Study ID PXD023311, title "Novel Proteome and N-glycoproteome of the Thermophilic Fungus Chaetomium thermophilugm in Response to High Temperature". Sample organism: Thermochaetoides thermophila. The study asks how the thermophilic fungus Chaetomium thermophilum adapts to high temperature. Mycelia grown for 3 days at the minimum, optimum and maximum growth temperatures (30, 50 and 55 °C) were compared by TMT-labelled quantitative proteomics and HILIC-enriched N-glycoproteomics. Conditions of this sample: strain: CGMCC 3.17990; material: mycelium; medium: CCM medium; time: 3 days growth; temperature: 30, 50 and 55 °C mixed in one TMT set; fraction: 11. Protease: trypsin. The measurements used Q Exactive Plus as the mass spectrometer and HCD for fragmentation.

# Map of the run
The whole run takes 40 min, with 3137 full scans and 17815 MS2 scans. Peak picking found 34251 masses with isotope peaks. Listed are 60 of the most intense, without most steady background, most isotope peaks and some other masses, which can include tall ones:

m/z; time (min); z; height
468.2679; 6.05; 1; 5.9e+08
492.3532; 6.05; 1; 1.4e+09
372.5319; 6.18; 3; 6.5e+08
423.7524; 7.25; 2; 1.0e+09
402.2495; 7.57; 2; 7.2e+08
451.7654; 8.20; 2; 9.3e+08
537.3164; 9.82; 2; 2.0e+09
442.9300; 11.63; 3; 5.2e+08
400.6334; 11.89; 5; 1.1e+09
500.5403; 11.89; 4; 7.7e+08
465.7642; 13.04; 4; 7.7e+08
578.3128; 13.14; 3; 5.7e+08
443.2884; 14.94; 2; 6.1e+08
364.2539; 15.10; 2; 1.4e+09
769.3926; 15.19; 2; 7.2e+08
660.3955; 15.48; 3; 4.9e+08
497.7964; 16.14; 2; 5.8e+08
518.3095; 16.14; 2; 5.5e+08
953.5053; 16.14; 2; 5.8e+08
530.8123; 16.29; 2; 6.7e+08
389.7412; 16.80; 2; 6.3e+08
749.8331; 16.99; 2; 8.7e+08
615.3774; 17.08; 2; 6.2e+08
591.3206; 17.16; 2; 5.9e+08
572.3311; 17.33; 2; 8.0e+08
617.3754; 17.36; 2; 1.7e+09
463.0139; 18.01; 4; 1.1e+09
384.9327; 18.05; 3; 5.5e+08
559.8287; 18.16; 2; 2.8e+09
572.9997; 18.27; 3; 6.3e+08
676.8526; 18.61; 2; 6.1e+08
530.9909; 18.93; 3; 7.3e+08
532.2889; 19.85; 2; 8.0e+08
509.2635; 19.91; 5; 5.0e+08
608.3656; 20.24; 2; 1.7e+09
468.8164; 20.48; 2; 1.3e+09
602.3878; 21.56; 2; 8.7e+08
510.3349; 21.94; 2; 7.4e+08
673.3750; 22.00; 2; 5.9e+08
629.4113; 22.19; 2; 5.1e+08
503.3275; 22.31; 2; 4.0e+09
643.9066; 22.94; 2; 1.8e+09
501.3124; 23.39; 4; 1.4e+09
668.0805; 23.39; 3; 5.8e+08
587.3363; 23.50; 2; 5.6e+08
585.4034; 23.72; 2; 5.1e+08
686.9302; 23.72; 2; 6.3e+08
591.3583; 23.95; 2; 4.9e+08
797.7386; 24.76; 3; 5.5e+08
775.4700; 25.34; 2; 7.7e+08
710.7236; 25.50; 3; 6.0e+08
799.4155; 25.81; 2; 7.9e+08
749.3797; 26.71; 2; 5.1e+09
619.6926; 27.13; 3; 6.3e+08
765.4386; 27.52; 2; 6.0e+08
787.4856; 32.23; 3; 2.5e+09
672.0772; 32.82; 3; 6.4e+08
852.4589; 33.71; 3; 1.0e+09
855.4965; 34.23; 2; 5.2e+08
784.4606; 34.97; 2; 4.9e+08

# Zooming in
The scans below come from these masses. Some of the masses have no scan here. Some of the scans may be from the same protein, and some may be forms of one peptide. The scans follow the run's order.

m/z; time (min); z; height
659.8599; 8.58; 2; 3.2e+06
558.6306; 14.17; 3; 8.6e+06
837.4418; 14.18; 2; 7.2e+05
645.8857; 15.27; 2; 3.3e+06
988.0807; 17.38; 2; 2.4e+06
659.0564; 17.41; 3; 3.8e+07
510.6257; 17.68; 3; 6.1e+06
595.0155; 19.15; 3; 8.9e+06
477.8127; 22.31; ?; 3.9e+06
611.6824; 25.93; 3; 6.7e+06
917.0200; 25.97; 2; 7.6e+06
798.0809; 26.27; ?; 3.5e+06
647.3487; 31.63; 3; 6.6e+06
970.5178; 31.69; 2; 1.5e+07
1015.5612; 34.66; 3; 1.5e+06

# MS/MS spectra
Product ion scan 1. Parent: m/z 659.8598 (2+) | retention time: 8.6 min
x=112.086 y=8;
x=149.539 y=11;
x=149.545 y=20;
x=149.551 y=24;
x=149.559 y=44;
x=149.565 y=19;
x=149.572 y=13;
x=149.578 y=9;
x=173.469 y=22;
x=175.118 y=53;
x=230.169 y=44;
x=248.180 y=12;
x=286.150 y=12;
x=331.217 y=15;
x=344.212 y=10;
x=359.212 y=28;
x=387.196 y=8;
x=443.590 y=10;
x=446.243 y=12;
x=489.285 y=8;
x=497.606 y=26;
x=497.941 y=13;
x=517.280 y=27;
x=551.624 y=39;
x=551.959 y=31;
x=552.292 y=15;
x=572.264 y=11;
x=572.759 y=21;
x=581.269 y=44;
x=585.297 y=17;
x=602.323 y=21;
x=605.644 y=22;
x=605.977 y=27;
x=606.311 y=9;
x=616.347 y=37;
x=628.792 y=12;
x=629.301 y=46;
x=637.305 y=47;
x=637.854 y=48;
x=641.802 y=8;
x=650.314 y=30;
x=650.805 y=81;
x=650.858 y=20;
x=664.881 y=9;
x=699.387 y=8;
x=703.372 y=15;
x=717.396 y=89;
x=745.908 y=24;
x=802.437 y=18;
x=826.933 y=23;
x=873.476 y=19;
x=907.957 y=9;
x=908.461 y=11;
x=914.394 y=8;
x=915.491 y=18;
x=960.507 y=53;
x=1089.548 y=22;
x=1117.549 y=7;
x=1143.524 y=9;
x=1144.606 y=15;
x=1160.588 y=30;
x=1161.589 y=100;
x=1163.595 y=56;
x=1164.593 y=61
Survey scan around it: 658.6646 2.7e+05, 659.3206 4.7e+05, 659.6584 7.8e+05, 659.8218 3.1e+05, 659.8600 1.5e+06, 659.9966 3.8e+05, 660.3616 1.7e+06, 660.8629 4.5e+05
Peak assignments: y1 +R = 175.118, y5 = 602.323, y6 +T = 703.372, y7 +V = 802.437, y8 +A = 873.476, y9 +S = 960.507, b1 +[TMT6plex]-E = 359.212, b2 +S = 446.243, b3 +A = 517.280, b4 +V = 616.347, b5 +T = 717.396, b7 +PT = 915.491, b9 +TQ = 1144.606, y2-17 = 286.150, y3-17 = 387.196, y5-17 = 585.297, b5-18 = 699.387, a1 = 331.217, a3 = 489.285, p-18^2 = 650.858, imm R-17 = 112.086, intact tag = 230.169
Peptide: [TMT6plex]-ESAVTPTTQR - secure

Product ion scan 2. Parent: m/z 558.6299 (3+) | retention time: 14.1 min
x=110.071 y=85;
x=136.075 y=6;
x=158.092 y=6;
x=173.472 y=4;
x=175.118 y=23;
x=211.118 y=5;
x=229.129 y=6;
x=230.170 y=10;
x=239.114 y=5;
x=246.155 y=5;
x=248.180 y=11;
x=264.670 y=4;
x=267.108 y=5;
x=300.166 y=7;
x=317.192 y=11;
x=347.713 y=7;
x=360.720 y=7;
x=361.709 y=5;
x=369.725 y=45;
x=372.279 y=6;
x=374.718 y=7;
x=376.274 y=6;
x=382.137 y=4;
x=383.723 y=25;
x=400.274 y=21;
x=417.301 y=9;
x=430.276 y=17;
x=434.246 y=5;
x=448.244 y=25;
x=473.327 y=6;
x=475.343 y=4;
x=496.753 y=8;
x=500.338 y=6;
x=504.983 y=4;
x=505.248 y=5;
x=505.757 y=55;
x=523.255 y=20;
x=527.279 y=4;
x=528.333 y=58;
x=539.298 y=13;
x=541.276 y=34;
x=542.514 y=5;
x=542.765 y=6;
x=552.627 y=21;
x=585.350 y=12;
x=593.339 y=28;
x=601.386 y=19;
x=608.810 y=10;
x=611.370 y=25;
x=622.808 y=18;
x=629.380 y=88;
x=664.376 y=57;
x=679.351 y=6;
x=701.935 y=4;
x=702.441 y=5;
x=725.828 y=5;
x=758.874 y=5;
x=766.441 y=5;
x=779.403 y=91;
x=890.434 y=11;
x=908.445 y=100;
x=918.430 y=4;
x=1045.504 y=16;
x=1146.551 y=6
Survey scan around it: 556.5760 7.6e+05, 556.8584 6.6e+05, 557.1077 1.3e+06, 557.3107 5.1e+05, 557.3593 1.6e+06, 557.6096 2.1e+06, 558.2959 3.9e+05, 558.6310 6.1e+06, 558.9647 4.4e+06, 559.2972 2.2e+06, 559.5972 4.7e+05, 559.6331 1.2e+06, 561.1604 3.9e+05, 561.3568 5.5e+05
Peak assignments: y1 +R = 175.118, y2 +A = 246.155, y3 +A = 317.192, y4 +L = 430.276, y5 +Y = 593.339, y6 +A = 664.376, y7 +D = 779.403, y8 +E = 908.445, y9 +H = 1045.504, y9^2 = 523.255, y10 +T = 1146.551, b2 +[TMT6plex]-GI = 400.274, b3 +Q = 528.333, b4 +T = 629.380, b5 +H = 766.441, b5^2 = 383.723, b6^2 +E = 448.244, b7^2 +D = 505.757, b8^2 +A = 541.276, b9^2 +Y = 622.808, b10^2 +L = 679.351, y1-17 = 158.092, y2-17 = 229.129, y3-17 = 300.166, y8-18 = 890.434, b4-18 = 611.370, b5-18^2 = 374.718, b7-18^2 = 496.753, a2 = 372.279, a3 = 500.338, a4 = 601.386, p-18^3 = 552.627, int. TH-28 = 211.118, int. TH = 239.114, int. HE = 267.108, int. HED = 382.137, imm H = 110.071, imm Y = 136.075, intact tag = 230.170
Peptide: [TMT6plex]-GIQTHEDAYLAAR - secure

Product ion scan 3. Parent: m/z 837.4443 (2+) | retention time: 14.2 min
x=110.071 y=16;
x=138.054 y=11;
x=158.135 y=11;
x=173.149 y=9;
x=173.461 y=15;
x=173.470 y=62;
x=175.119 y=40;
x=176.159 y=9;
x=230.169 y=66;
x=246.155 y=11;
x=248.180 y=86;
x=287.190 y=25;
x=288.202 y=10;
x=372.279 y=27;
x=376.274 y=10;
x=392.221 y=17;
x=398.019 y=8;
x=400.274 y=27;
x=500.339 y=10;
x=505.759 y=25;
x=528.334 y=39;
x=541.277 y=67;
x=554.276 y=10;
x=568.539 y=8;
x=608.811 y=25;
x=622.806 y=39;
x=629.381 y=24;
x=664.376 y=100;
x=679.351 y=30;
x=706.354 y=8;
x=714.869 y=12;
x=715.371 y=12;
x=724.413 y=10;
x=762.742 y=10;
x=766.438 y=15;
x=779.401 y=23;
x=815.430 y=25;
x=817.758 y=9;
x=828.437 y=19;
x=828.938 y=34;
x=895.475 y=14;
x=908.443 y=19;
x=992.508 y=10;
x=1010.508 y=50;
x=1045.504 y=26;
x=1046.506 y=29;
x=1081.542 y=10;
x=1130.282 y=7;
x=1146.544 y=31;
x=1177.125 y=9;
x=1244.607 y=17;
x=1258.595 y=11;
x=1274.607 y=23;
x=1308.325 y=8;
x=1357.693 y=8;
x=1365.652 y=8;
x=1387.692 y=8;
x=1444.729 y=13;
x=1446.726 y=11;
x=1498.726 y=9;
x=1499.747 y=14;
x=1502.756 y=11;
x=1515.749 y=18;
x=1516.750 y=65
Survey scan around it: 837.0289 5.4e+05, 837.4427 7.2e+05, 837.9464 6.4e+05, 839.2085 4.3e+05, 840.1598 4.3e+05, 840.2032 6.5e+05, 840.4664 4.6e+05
Same neutral mass as scan 2, at another charge and at about the same time. Recurring here: that scan's b10^2, y1, y2, y6, y7, y8, y9 and y10.
Peak assignments: y1 +R = 175.119, y2 +A = 246.155, y6 = 664.376, y7 +D = 779.401, y8 +E = 908.443, y9 +H = 1045.504, y10 +T = 1146.544, y11 +Q = 1274.607, y12 +I = 1387.692, b1 +[TMT6plex]-G = 287.190, b2 +I = 400.274, b3 +Q = 528.334, b4 +T = 629.381, b5 +H = 766.438, b6 +E = 895.475, b7 +D = 1010.508, b7^2 = 505.759, b8 +A = 1081.542, b8^2 = 541.277, b9 +Y = 1244.607, b9^2 = 622.806, b10 +L = 1357.693, b10^2 = 679.351, b11^2 +A = 714.869, b11-17^2 = 706.354, a2 = 372.279, a3 = 500.339, p-18^2 = 828.437, imm H = 110.071, intact tag = 230.169, b11^2 13C = 715.371, p-18^2 13C = 828.938, y9 13C = 1046.506
Peptide: [TMT6plex]-GIQTHEDAYLAAR - secure

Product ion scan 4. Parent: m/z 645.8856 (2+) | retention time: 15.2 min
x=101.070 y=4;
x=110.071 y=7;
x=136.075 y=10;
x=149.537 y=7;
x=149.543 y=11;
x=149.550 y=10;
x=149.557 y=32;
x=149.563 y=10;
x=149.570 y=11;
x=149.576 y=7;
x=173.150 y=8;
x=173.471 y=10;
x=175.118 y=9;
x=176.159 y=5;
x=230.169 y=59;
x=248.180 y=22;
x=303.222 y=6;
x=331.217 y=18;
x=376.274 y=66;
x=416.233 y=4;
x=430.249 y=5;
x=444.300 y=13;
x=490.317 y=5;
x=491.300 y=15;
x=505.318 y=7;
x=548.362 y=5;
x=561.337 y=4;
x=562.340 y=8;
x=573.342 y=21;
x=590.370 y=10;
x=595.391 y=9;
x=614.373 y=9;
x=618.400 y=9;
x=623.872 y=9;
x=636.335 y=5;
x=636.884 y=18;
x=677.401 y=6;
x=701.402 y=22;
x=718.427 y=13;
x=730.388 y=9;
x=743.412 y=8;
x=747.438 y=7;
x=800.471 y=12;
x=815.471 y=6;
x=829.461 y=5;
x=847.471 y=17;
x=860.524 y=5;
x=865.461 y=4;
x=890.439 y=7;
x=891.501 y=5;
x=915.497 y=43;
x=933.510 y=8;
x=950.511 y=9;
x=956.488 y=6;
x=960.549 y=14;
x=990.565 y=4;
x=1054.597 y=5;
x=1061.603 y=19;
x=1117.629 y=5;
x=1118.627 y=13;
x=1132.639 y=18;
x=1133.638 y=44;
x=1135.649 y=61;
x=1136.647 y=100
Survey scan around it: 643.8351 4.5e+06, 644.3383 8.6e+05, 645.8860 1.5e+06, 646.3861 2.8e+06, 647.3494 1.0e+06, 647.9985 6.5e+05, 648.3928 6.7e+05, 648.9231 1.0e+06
Peak assignments: y1 +K[TMT6plex] = 376.274, y2 +D = 491.300, y4 +VS = 677.401, y7 +N[Deamidated]VV = 990.565, b2 +[TMT6plex]-AN[Deamidated] = 416.233, b4 +VV = 614.373, b6 +VS = 800.471, b7 +D = 915.497, p-18^2 = 636.884, intact tag = 230.169
Peptide: [TMT6plex]-AN[Deamidated]VVVSDK[TMT6plex] - uncertain / [TMT6plex]-AN[Deamidated]VVSVDK[TMT6plex] - outside chance

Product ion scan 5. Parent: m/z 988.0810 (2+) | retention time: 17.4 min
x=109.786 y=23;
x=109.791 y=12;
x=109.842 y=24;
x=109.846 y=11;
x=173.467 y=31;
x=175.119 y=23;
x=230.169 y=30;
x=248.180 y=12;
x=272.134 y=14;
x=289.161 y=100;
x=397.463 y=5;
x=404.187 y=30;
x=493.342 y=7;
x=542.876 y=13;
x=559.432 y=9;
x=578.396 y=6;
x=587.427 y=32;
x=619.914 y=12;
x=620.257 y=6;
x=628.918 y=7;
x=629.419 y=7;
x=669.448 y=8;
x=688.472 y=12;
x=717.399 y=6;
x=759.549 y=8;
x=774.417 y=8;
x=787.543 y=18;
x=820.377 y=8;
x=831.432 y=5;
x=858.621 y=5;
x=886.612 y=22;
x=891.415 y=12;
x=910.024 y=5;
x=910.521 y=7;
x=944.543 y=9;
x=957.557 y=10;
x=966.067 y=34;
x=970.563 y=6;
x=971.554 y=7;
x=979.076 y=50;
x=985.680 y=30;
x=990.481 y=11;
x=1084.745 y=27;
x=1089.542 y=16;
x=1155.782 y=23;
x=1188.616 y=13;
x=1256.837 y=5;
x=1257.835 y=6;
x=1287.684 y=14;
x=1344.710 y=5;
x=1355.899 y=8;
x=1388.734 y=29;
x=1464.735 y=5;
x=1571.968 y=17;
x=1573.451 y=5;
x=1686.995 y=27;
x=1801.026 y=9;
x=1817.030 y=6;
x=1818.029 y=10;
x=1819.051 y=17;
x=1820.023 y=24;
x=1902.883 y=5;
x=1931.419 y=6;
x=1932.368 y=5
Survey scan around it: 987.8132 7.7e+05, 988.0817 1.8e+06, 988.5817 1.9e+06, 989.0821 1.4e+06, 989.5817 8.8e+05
Peak assignments: y1 +R = 175.119, y2 +N = 289.161, y3 +D = 404.187, y5 +TD = 620.257, y7 +TV = 820.377, y8 +A = 891.415, y9 +V = 990.481, y10 +V = 1089.542, y11 +V = 1188.616, y12 +V = 1287.684, y13 +T = 1388.734, b1 +[TMT6plex]-K[TMT6plex] = 587.427, b2 +T = 688.472, b3 +V = 787.543, b4 +V = 886.612, b5 +V = 985.680, b6 +V = 1084.745, b7 +A = 1155.782, b7^2 = 578.396, b8 +T = 1256.837, b8^2 = 628.918, b9 +V = 1355.899, b11 +TD = 1571.968, b12 +D = 1686.995, b13 +N = 1801.026, y2-17 = 272.134, b8-18^2 = 619.914, b9-18^2 = 669.448, a1 = 559.432, a3 = 759.549, p-18^2 = 979.076, intact tag = 230.169, b8^2 13C = 629.419, b8 13C = 1257.835
Peptide: [TMT6plex]-K[TMT6plex]TVVVVATVTDDNR - secure

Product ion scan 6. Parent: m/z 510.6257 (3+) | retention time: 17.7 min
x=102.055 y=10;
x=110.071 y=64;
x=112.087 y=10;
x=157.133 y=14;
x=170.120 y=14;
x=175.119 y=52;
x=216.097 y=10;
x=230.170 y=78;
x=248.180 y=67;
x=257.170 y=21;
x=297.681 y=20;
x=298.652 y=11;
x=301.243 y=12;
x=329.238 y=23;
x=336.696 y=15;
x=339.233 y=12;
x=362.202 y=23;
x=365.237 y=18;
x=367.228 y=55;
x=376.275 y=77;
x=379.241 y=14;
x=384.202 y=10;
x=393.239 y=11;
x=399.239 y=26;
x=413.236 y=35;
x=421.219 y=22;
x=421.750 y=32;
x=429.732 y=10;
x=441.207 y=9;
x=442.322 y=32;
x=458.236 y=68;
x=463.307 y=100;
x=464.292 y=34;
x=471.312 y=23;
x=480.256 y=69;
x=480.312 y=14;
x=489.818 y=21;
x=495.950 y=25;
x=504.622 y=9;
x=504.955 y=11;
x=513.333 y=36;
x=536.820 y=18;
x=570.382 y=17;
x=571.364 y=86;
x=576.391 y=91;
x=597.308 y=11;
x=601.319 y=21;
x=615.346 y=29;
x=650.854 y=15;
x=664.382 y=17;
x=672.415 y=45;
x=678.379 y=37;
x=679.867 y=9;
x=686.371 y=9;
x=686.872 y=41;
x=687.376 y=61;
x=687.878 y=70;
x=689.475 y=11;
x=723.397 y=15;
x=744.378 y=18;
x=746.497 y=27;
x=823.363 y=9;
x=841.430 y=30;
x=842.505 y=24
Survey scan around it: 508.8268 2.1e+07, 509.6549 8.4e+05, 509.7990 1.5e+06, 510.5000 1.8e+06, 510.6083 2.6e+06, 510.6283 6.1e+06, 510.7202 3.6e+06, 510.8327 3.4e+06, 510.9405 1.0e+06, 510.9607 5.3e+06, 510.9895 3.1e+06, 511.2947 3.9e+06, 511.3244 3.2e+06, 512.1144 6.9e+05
Peak assignments: y1 +R = 175.119, y4 +PGE = 458.236, y7^2 +PFR = 429.732, y8^2 +T = 480.256, y10^2 +IE = 601.319, b1 +[TMT6plex]-V = 329.238, b2 +I = 442.322, b3 +E = 571.364, b4 +T = 672.415, b7^2 +PFR = 536.820, b10^2 +PGE = 678.379, y4-17 = 441.207, y5-17 = 597.308, y6-17 = 744.378, y7-17 = 841.430, y7-17^2 = 421.219, a1 = 301.243, p-18^3 = 504.622, p-17^3 = 504.955, imm E = 102.055, imm R-17 = 112.087, intact tag = 230.170
Peptide: [TMT6plex]-VIETPFRPGER - secure

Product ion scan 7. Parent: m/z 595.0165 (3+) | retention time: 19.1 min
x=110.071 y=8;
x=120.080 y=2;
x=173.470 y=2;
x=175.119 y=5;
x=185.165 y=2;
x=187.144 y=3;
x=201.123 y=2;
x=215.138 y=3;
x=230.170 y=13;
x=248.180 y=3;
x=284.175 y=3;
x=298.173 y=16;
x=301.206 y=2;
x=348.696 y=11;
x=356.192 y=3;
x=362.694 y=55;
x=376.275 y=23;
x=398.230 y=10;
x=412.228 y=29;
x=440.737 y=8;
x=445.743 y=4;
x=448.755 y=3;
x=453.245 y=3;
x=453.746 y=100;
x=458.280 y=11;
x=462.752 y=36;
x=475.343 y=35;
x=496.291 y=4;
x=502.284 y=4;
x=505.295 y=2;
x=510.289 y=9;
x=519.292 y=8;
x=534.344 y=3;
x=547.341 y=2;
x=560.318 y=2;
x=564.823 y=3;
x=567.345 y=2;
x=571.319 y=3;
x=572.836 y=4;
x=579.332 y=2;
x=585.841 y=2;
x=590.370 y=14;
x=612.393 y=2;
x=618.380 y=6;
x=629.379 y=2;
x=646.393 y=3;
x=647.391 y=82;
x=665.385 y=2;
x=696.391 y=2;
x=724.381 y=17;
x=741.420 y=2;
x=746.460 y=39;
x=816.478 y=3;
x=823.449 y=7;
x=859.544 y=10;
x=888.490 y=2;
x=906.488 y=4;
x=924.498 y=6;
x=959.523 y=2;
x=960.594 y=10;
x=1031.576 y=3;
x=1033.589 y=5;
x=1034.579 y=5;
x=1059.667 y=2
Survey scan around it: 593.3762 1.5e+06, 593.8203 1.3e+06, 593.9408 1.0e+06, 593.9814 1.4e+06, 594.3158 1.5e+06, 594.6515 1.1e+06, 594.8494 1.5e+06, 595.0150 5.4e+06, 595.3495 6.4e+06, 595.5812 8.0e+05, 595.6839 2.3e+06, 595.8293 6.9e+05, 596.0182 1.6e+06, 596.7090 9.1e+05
Peak assignments: y1 +K[TMT6plex] = 376.275, y2 +V = 475.343, y3 +D = 590.370, y4 +G = 647.391, y5 +V = 746.460, y6 +L = 859.544, y7 +T = 960.594, y8 +V = 1059.667, b2 +[TMT6plex]-VE = 458.280, b3^2 +H = 298.173, b4 +E = 724.381, b4^2 = 362.694, b5 +V = 823.449, b5^2 = 412.228, b6 +T = 924.498, b6^2 = 462.752, b7^2 +L = 519.292, y4-18 = 629.379, b6-18 = 906.488, b6-18^2 = 453.746, b7-18^2 = 510.289, a3 = 567.345, a4 = 696.391, int. TL-28 = 187.144, int. VT = 201.123, int. TL = 215.138, imm H = 110.071, intact tag = 230.170
Peptide: [TMT6plex]-VEHEVTLVGDVK[TMT6plex] - secure

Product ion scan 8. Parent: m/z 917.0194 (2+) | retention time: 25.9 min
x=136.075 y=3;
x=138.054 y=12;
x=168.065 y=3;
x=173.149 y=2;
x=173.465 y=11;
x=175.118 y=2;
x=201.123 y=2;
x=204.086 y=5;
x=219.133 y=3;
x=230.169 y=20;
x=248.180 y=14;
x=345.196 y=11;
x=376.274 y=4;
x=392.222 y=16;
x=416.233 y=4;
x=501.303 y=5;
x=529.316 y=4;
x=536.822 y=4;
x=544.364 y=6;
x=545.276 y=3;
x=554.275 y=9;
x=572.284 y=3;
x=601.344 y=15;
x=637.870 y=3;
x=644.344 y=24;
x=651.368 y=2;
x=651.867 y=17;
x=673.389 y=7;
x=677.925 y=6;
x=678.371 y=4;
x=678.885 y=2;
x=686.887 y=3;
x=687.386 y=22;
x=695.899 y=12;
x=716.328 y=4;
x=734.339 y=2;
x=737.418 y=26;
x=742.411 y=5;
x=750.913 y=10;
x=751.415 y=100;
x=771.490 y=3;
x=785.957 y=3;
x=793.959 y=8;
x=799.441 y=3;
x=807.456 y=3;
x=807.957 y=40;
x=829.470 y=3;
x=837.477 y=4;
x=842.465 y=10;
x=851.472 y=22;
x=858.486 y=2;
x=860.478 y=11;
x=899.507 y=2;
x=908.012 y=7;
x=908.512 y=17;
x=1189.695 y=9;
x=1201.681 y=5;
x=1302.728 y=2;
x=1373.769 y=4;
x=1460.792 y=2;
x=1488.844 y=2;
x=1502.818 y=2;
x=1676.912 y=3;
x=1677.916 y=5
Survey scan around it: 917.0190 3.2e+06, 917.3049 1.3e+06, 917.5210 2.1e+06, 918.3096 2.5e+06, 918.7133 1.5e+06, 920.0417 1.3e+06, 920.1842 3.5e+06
Peak assignments: y2 +SI = 219.133, y9 = 1189.695, y12 +ALD = 1488.844, b1 +[TMT6plex]-D = 345.196, b2 +A = 416.233, b3 +L = 529.316, b4 +D = 644.344, b6^2 +K[TMT6plex]A = 536.822, b7 +E = 1201.681, b7^2 = 601.344, b8 +T = 1302.728, b8^2 = 651.867, b9 +A = 1373.769, b9^2 = 687.386, b10^2 +Q = 751.415, b11^2 +L = 807.957, b12^2 +S = 851.472, y2-18 = 201.123, b10-18^2 = 742.411, b11-17^2 = 799.441, b12-18^2 = 842.465, p-18^2 = 908.012, p-17^2 = 908.512, intact tag = 230.169
Peptide: [TMT6plex]-DALDK[TMT6plex]AETAQLSI - secure

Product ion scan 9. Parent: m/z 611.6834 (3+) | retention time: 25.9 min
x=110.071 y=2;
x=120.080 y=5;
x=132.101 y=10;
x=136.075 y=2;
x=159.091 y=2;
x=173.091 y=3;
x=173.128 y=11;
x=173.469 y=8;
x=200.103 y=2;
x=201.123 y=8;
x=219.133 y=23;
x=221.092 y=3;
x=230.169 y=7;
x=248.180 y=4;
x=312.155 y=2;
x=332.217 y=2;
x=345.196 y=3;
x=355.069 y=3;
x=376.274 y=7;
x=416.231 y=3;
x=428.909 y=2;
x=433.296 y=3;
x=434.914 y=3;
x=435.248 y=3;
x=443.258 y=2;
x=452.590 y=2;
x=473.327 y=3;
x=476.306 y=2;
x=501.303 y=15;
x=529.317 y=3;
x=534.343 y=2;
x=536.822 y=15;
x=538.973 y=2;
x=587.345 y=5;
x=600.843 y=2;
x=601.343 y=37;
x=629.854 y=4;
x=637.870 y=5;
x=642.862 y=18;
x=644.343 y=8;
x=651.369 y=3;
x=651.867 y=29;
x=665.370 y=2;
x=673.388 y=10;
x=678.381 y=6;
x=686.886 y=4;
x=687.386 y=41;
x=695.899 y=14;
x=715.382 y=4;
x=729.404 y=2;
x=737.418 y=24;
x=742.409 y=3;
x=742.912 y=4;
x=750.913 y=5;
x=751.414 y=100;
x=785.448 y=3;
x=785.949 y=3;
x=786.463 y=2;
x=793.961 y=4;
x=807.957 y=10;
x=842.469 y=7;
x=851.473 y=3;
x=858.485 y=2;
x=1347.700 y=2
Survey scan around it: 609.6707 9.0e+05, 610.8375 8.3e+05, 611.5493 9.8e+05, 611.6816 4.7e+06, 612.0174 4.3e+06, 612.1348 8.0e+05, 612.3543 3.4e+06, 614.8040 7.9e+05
Same neutral mass as scan 8, at another charge and at about the same time. Recurring here: scan 8's b6^2, b7^2, b8^2, b9^2, b10^2, b11^2, b12^2 and y2.
Peak assignments: y1 +I = 132.101, y2 +S = 219.133, y3 +L = 332.217, b1 +[TMT6plex]-D = 345.196, b2 +A = 416.231, b3 +L = 529.317, b4 +D = 644.343, b5^2 +K[TMT6plex] = 501.303, b6^2 +A = 536.822, b7^2 +E = 601.343, b8^2 +T = 651.867, b9^2 +A = 687.386, b10^2 +Q = 751.414, b11^2 +L = 807.957, b12^2 +S = 851.473, y2-18 = 201.123, b8-18^2 = 642.862, b9-18^2 = 678.381, b10-18^2 = 742.409, b12-18^2 = 842.469, int. TA = 173.091, int. AQ = 200.103, intact tag = 230.169, b10-18^2 13C = 742.912
Peptide: [TMT6plex]-DALDK[TMT6plex]AETAQLSI - secure

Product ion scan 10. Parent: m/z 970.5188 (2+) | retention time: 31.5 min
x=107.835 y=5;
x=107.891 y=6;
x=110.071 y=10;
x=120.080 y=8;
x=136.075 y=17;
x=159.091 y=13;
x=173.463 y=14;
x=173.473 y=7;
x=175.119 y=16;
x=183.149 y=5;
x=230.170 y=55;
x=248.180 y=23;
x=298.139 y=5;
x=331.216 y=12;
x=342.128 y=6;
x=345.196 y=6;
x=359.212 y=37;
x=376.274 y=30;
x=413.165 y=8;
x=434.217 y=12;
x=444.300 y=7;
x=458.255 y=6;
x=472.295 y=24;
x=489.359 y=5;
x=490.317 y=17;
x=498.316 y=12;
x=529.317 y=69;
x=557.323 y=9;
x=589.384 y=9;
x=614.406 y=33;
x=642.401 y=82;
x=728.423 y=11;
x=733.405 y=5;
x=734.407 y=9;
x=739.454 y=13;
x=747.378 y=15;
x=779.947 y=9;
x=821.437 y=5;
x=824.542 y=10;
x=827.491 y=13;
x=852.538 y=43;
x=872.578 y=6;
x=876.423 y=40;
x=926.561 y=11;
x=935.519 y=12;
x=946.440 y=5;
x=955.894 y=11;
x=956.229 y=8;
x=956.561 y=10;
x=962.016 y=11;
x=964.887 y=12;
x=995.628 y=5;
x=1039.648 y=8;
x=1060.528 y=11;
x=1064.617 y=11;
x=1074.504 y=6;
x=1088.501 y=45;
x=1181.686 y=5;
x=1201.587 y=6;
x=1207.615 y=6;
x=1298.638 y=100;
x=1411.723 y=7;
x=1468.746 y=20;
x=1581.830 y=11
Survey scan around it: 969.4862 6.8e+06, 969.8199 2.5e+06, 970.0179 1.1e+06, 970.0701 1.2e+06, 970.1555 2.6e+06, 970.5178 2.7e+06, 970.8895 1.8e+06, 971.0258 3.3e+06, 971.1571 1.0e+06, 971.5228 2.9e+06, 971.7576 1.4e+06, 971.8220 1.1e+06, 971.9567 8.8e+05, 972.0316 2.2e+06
Peak assignments: y1 +R = 175.119, y3 +QM = 434.217, y6 +AIE = 747.378, y7 +E = 876.423, y9 +PD = 1088.501, y10 +I = 1201.587, y11 +P = 1298.638, y12 +L = 1411.723, y13 +G = 1468.746, y14 +L = 1581.830, b1 +[TMT6plex]-E = 359.212, b2 +L = 472.295, b3 +G = 529.317, b4 +L = 642.401, b5 +P = 739.454, b6 +I = 852.538, b8 +PD = 1064.617, a1 = 331.216, a2 = 444.300, a4 = 614.406, a6 = 824.542, p-17^2 = 962.016, int. PDE = 342.128, int. PDEA = 413.165, intact tag = 230.170
Peptide: [TMT6plex]-ELGLPIPDEAIEQMR - secure

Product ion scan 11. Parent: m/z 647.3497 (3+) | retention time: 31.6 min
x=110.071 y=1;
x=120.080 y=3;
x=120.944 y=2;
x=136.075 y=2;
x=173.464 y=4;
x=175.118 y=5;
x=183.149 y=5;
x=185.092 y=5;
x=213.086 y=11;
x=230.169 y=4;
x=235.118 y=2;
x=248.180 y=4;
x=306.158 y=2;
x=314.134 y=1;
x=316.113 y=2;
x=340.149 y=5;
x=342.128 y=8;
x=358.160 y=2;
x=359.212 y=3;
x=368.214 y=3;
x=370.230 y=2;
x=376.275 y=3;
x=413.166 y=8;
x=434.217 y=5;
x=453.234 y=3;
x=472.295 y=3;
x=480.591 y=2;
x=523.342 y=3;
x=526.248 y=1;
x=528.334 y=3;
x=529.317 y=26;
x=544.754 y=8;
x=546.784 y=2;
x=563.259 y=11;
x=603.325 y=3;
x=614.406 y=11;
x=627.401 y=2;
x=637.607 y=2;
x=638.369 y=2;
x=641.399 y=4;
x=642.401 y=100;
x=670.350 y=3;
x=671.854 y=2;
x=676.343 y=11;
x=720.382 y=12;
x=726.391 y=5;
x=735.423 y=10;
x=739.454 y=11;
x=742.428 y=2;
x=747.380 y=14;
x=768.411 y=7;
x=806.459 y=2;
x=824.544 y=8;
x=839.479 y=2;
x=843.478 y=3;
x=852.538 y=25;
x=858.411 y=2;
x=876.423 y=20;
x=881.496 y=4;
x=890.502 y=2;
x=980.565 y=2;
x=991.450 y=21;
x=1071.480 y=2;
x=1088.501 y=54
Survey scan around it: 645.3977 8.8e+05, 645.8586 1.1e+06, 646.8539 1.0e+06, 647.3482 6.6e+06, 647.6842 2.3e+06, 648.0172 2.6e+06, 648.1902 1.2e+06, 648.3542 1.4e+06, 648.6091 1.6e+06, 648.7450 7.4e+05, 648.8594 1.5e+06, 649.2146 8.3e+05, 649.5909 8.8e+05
Same neutral mass as scan 10, at another charge and at about the same time. The peaks in common include that scan's b4, b5, b6, y1, y3, y6, y7 and y9.
Peak assignments: y1 +R = 175.118, y2 +M = 306.158, y3 +Q = 434.217, y4 +E = 563.259, y5 +I = 676.343, y6 +A = 747.380, y7 +E = 876.423, y8 +D = 991.450, y9 +P = 1088.501, y9^2 = 544.754, b1 +[TMT6plex]-E = 359.212, b2 +L = 472.295, b3 +G = 529.317, b4 +L = 642.401, b5 +P = 739.454, b6 +I = 852.538, y7-18 = 858.411, y9-17 = 1071.480, a4 = 614.406, a6 = 824.544, int. PD-28 = 185.092, int. PD = 213.086, int. DEA = 316.113, int. PDE = 342.128, int. PDEA = 413.166, int. PDEAI = 526.248, intact tag = 230.169
Peptide: [TMT6plex]-ELGLPIPDEAIEQMR - secure

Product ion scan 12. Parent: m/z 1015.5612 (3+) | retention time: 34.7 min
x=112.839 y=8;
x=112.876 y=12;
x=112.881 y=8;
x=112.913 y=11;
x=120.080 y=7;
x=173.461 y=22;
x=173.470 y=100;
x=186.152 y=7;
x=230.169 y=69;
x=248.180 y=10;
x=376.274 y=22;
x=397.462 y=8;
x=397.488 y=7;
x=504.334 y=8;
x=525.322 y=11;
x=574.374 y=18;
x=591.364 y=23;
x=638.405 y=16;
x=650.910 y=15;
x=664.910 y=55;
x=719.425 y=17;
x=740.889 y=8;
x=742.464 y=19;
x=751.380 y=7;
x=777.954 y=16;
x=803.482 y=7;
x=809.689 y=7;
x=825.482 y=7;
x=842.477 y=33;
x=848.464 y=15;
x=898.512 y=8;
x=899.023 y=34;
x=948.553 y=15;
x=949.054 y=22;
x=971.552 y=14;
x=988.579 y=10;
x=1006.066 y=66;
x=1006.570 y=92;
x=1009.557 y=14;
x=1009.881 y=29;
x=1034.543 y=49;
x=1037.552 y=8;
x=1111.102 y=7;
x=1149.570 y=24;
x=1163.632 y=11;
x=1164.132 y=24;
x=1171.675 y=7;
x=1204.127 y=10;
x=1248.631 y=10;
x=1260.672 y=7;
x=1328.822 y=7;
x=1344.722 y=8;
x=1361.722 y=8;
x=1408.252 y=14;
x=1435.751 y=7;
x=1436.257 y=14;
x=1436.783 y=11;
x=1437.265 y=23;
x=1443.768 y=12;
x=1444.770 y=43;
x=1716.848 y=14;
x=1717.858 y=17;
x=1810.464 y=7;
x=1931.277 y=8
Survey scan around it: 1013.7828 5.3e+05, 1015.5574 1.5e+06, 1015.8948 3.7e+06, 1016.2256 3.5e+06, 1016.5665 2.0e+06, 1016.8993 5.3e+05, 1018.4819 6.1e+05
Peak assignments: y1 +K[TMT6plex] = 376.274, y2 +Q = 504.334, y3 +S = 591.364, y4 +Q = 719.425, y5 +E = 848.464, y6 +W = 1034.543, y7 +D = 1149.570, y8 +V = 1248.631, y9 +L = 1361.722, y12 +PEE = 1716.848, y13^2 +K[TMT6plex] = 1037.552, y14^2 +F = 1111.102, y15^2 +W = 1204.127, y16^2 +L = 1260.672, b3 +[TMT6plex]-E[Dehydrated]IA = 525.322, b4 +L = 638.405, b6 +WF = 971.552, b7 +K[TMT6plex] = 1328.822, b7^2 = 664.910, b9^2 +PE = 777.954, b10^2 +E = 842.477, b11^2 +L = 899.023, b12^2 +V = 948.553, b13^2 +D = 1006.066, b15^2 +WE = 1163.632, p-18^3 = 1009.557, p-17^3 = 1009.881, imm F = 120.080, intact tag = 230.169, b12^2 13C = 949.054, b13^2 13C = 1006.570, b15^2 13C = 1164.132, y12 13C = 1717.858
Peptide: [TMT6plex]-E[Dehydrated]IALWFK[TMT6plex]PEELVDWEQSQK[TMT6plex] - probable

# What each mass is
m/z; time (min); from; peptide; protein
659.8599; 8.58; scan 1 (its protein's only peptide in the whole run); [TMT6plex]-ESAVTPTTQR; Karyogamy protein (G0SGT2) (rests on one peptide)
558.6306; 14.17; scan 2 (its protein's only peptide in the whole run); [TMT6plex]-GIQTHEDAYLAAR; L-lactate dehydrogenase (cytochrome) (G0RZP5) (rests on one peptide)
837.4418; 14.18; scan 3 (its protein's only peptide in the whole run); [TMT6plex]-GIQTHEDAYLAAR; L-lactate dehydrogenase (cytochrome) (G0RZP5) (rests on one peptide)
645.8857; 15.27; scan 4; [TMT6plex]-AN[Deamidated]VVVSDK[TMT6plex] (only a guess); Adenylosuccinate lyase (G0S543), if the peptide is right
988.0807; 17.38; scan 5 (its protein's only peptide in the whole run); [TMT6plex]-K[TMT6plex]TVVVVATVTDDNR; Ribosomal protein L18-like protein (G0S9B5) (rests on one peptide)
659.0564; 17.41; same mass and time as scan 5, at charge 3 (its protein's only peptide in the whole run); [TMT6plex]-K[TMT6plex]TVVVVATVTDDNR; Ribosomal protein L18-like protein (G0S9B5) (rests on one peptide)
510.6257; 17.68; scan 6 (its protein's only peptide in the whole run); [TMT6plex]-VIETPFRPGER; Putative universal stress protein (G0S6U5) (rests on one peptide)
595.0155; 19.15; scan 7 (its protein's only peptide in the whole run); [TMT6plex]-VEHEVTLVGDVK[TMT6plex]; Ribose-phosphate pyrophosphokinase 1 (G0S554) (rests on one peptide)
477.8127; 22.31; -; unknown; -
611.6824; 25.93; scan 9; [TMT6plex]-DALDK[TMT6plex]AETAQLSI; Adenylosuccinate lyase (G0S543)
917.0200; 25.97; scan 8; [TMT6plex]-DALDK[TMT6plex]AETAQLSI; Adenylosuccinate lyase (G0S543)
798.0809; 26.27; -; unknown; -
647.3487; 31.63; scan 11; [TMT6plex]-ELGLPIPDEAIEQMR; Adenylosuccinate lyase (G0S543)
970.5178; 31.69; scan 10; [TMT6plex]-ELGLPIPDEAIEQMR; Adenylosuccinate lyase (G0S543)
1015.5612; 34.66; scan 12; [TMT6plex]-E[Dehydrated]IALWFK[TMT6plex]PEELVDWEQSQK[TMT6plex]; Nucleoside diphosphate kinase (G0SG41)

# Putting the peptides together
- Scans 8, 9, 10 and 11: 2 peptides of Adenylosuccinate lyase (CTHT_0024020, G0S543, Chaetomium thermophilum). These scans cover residues 46-60 and 470-482 of its 482 residues. Scan 4 may belong here too.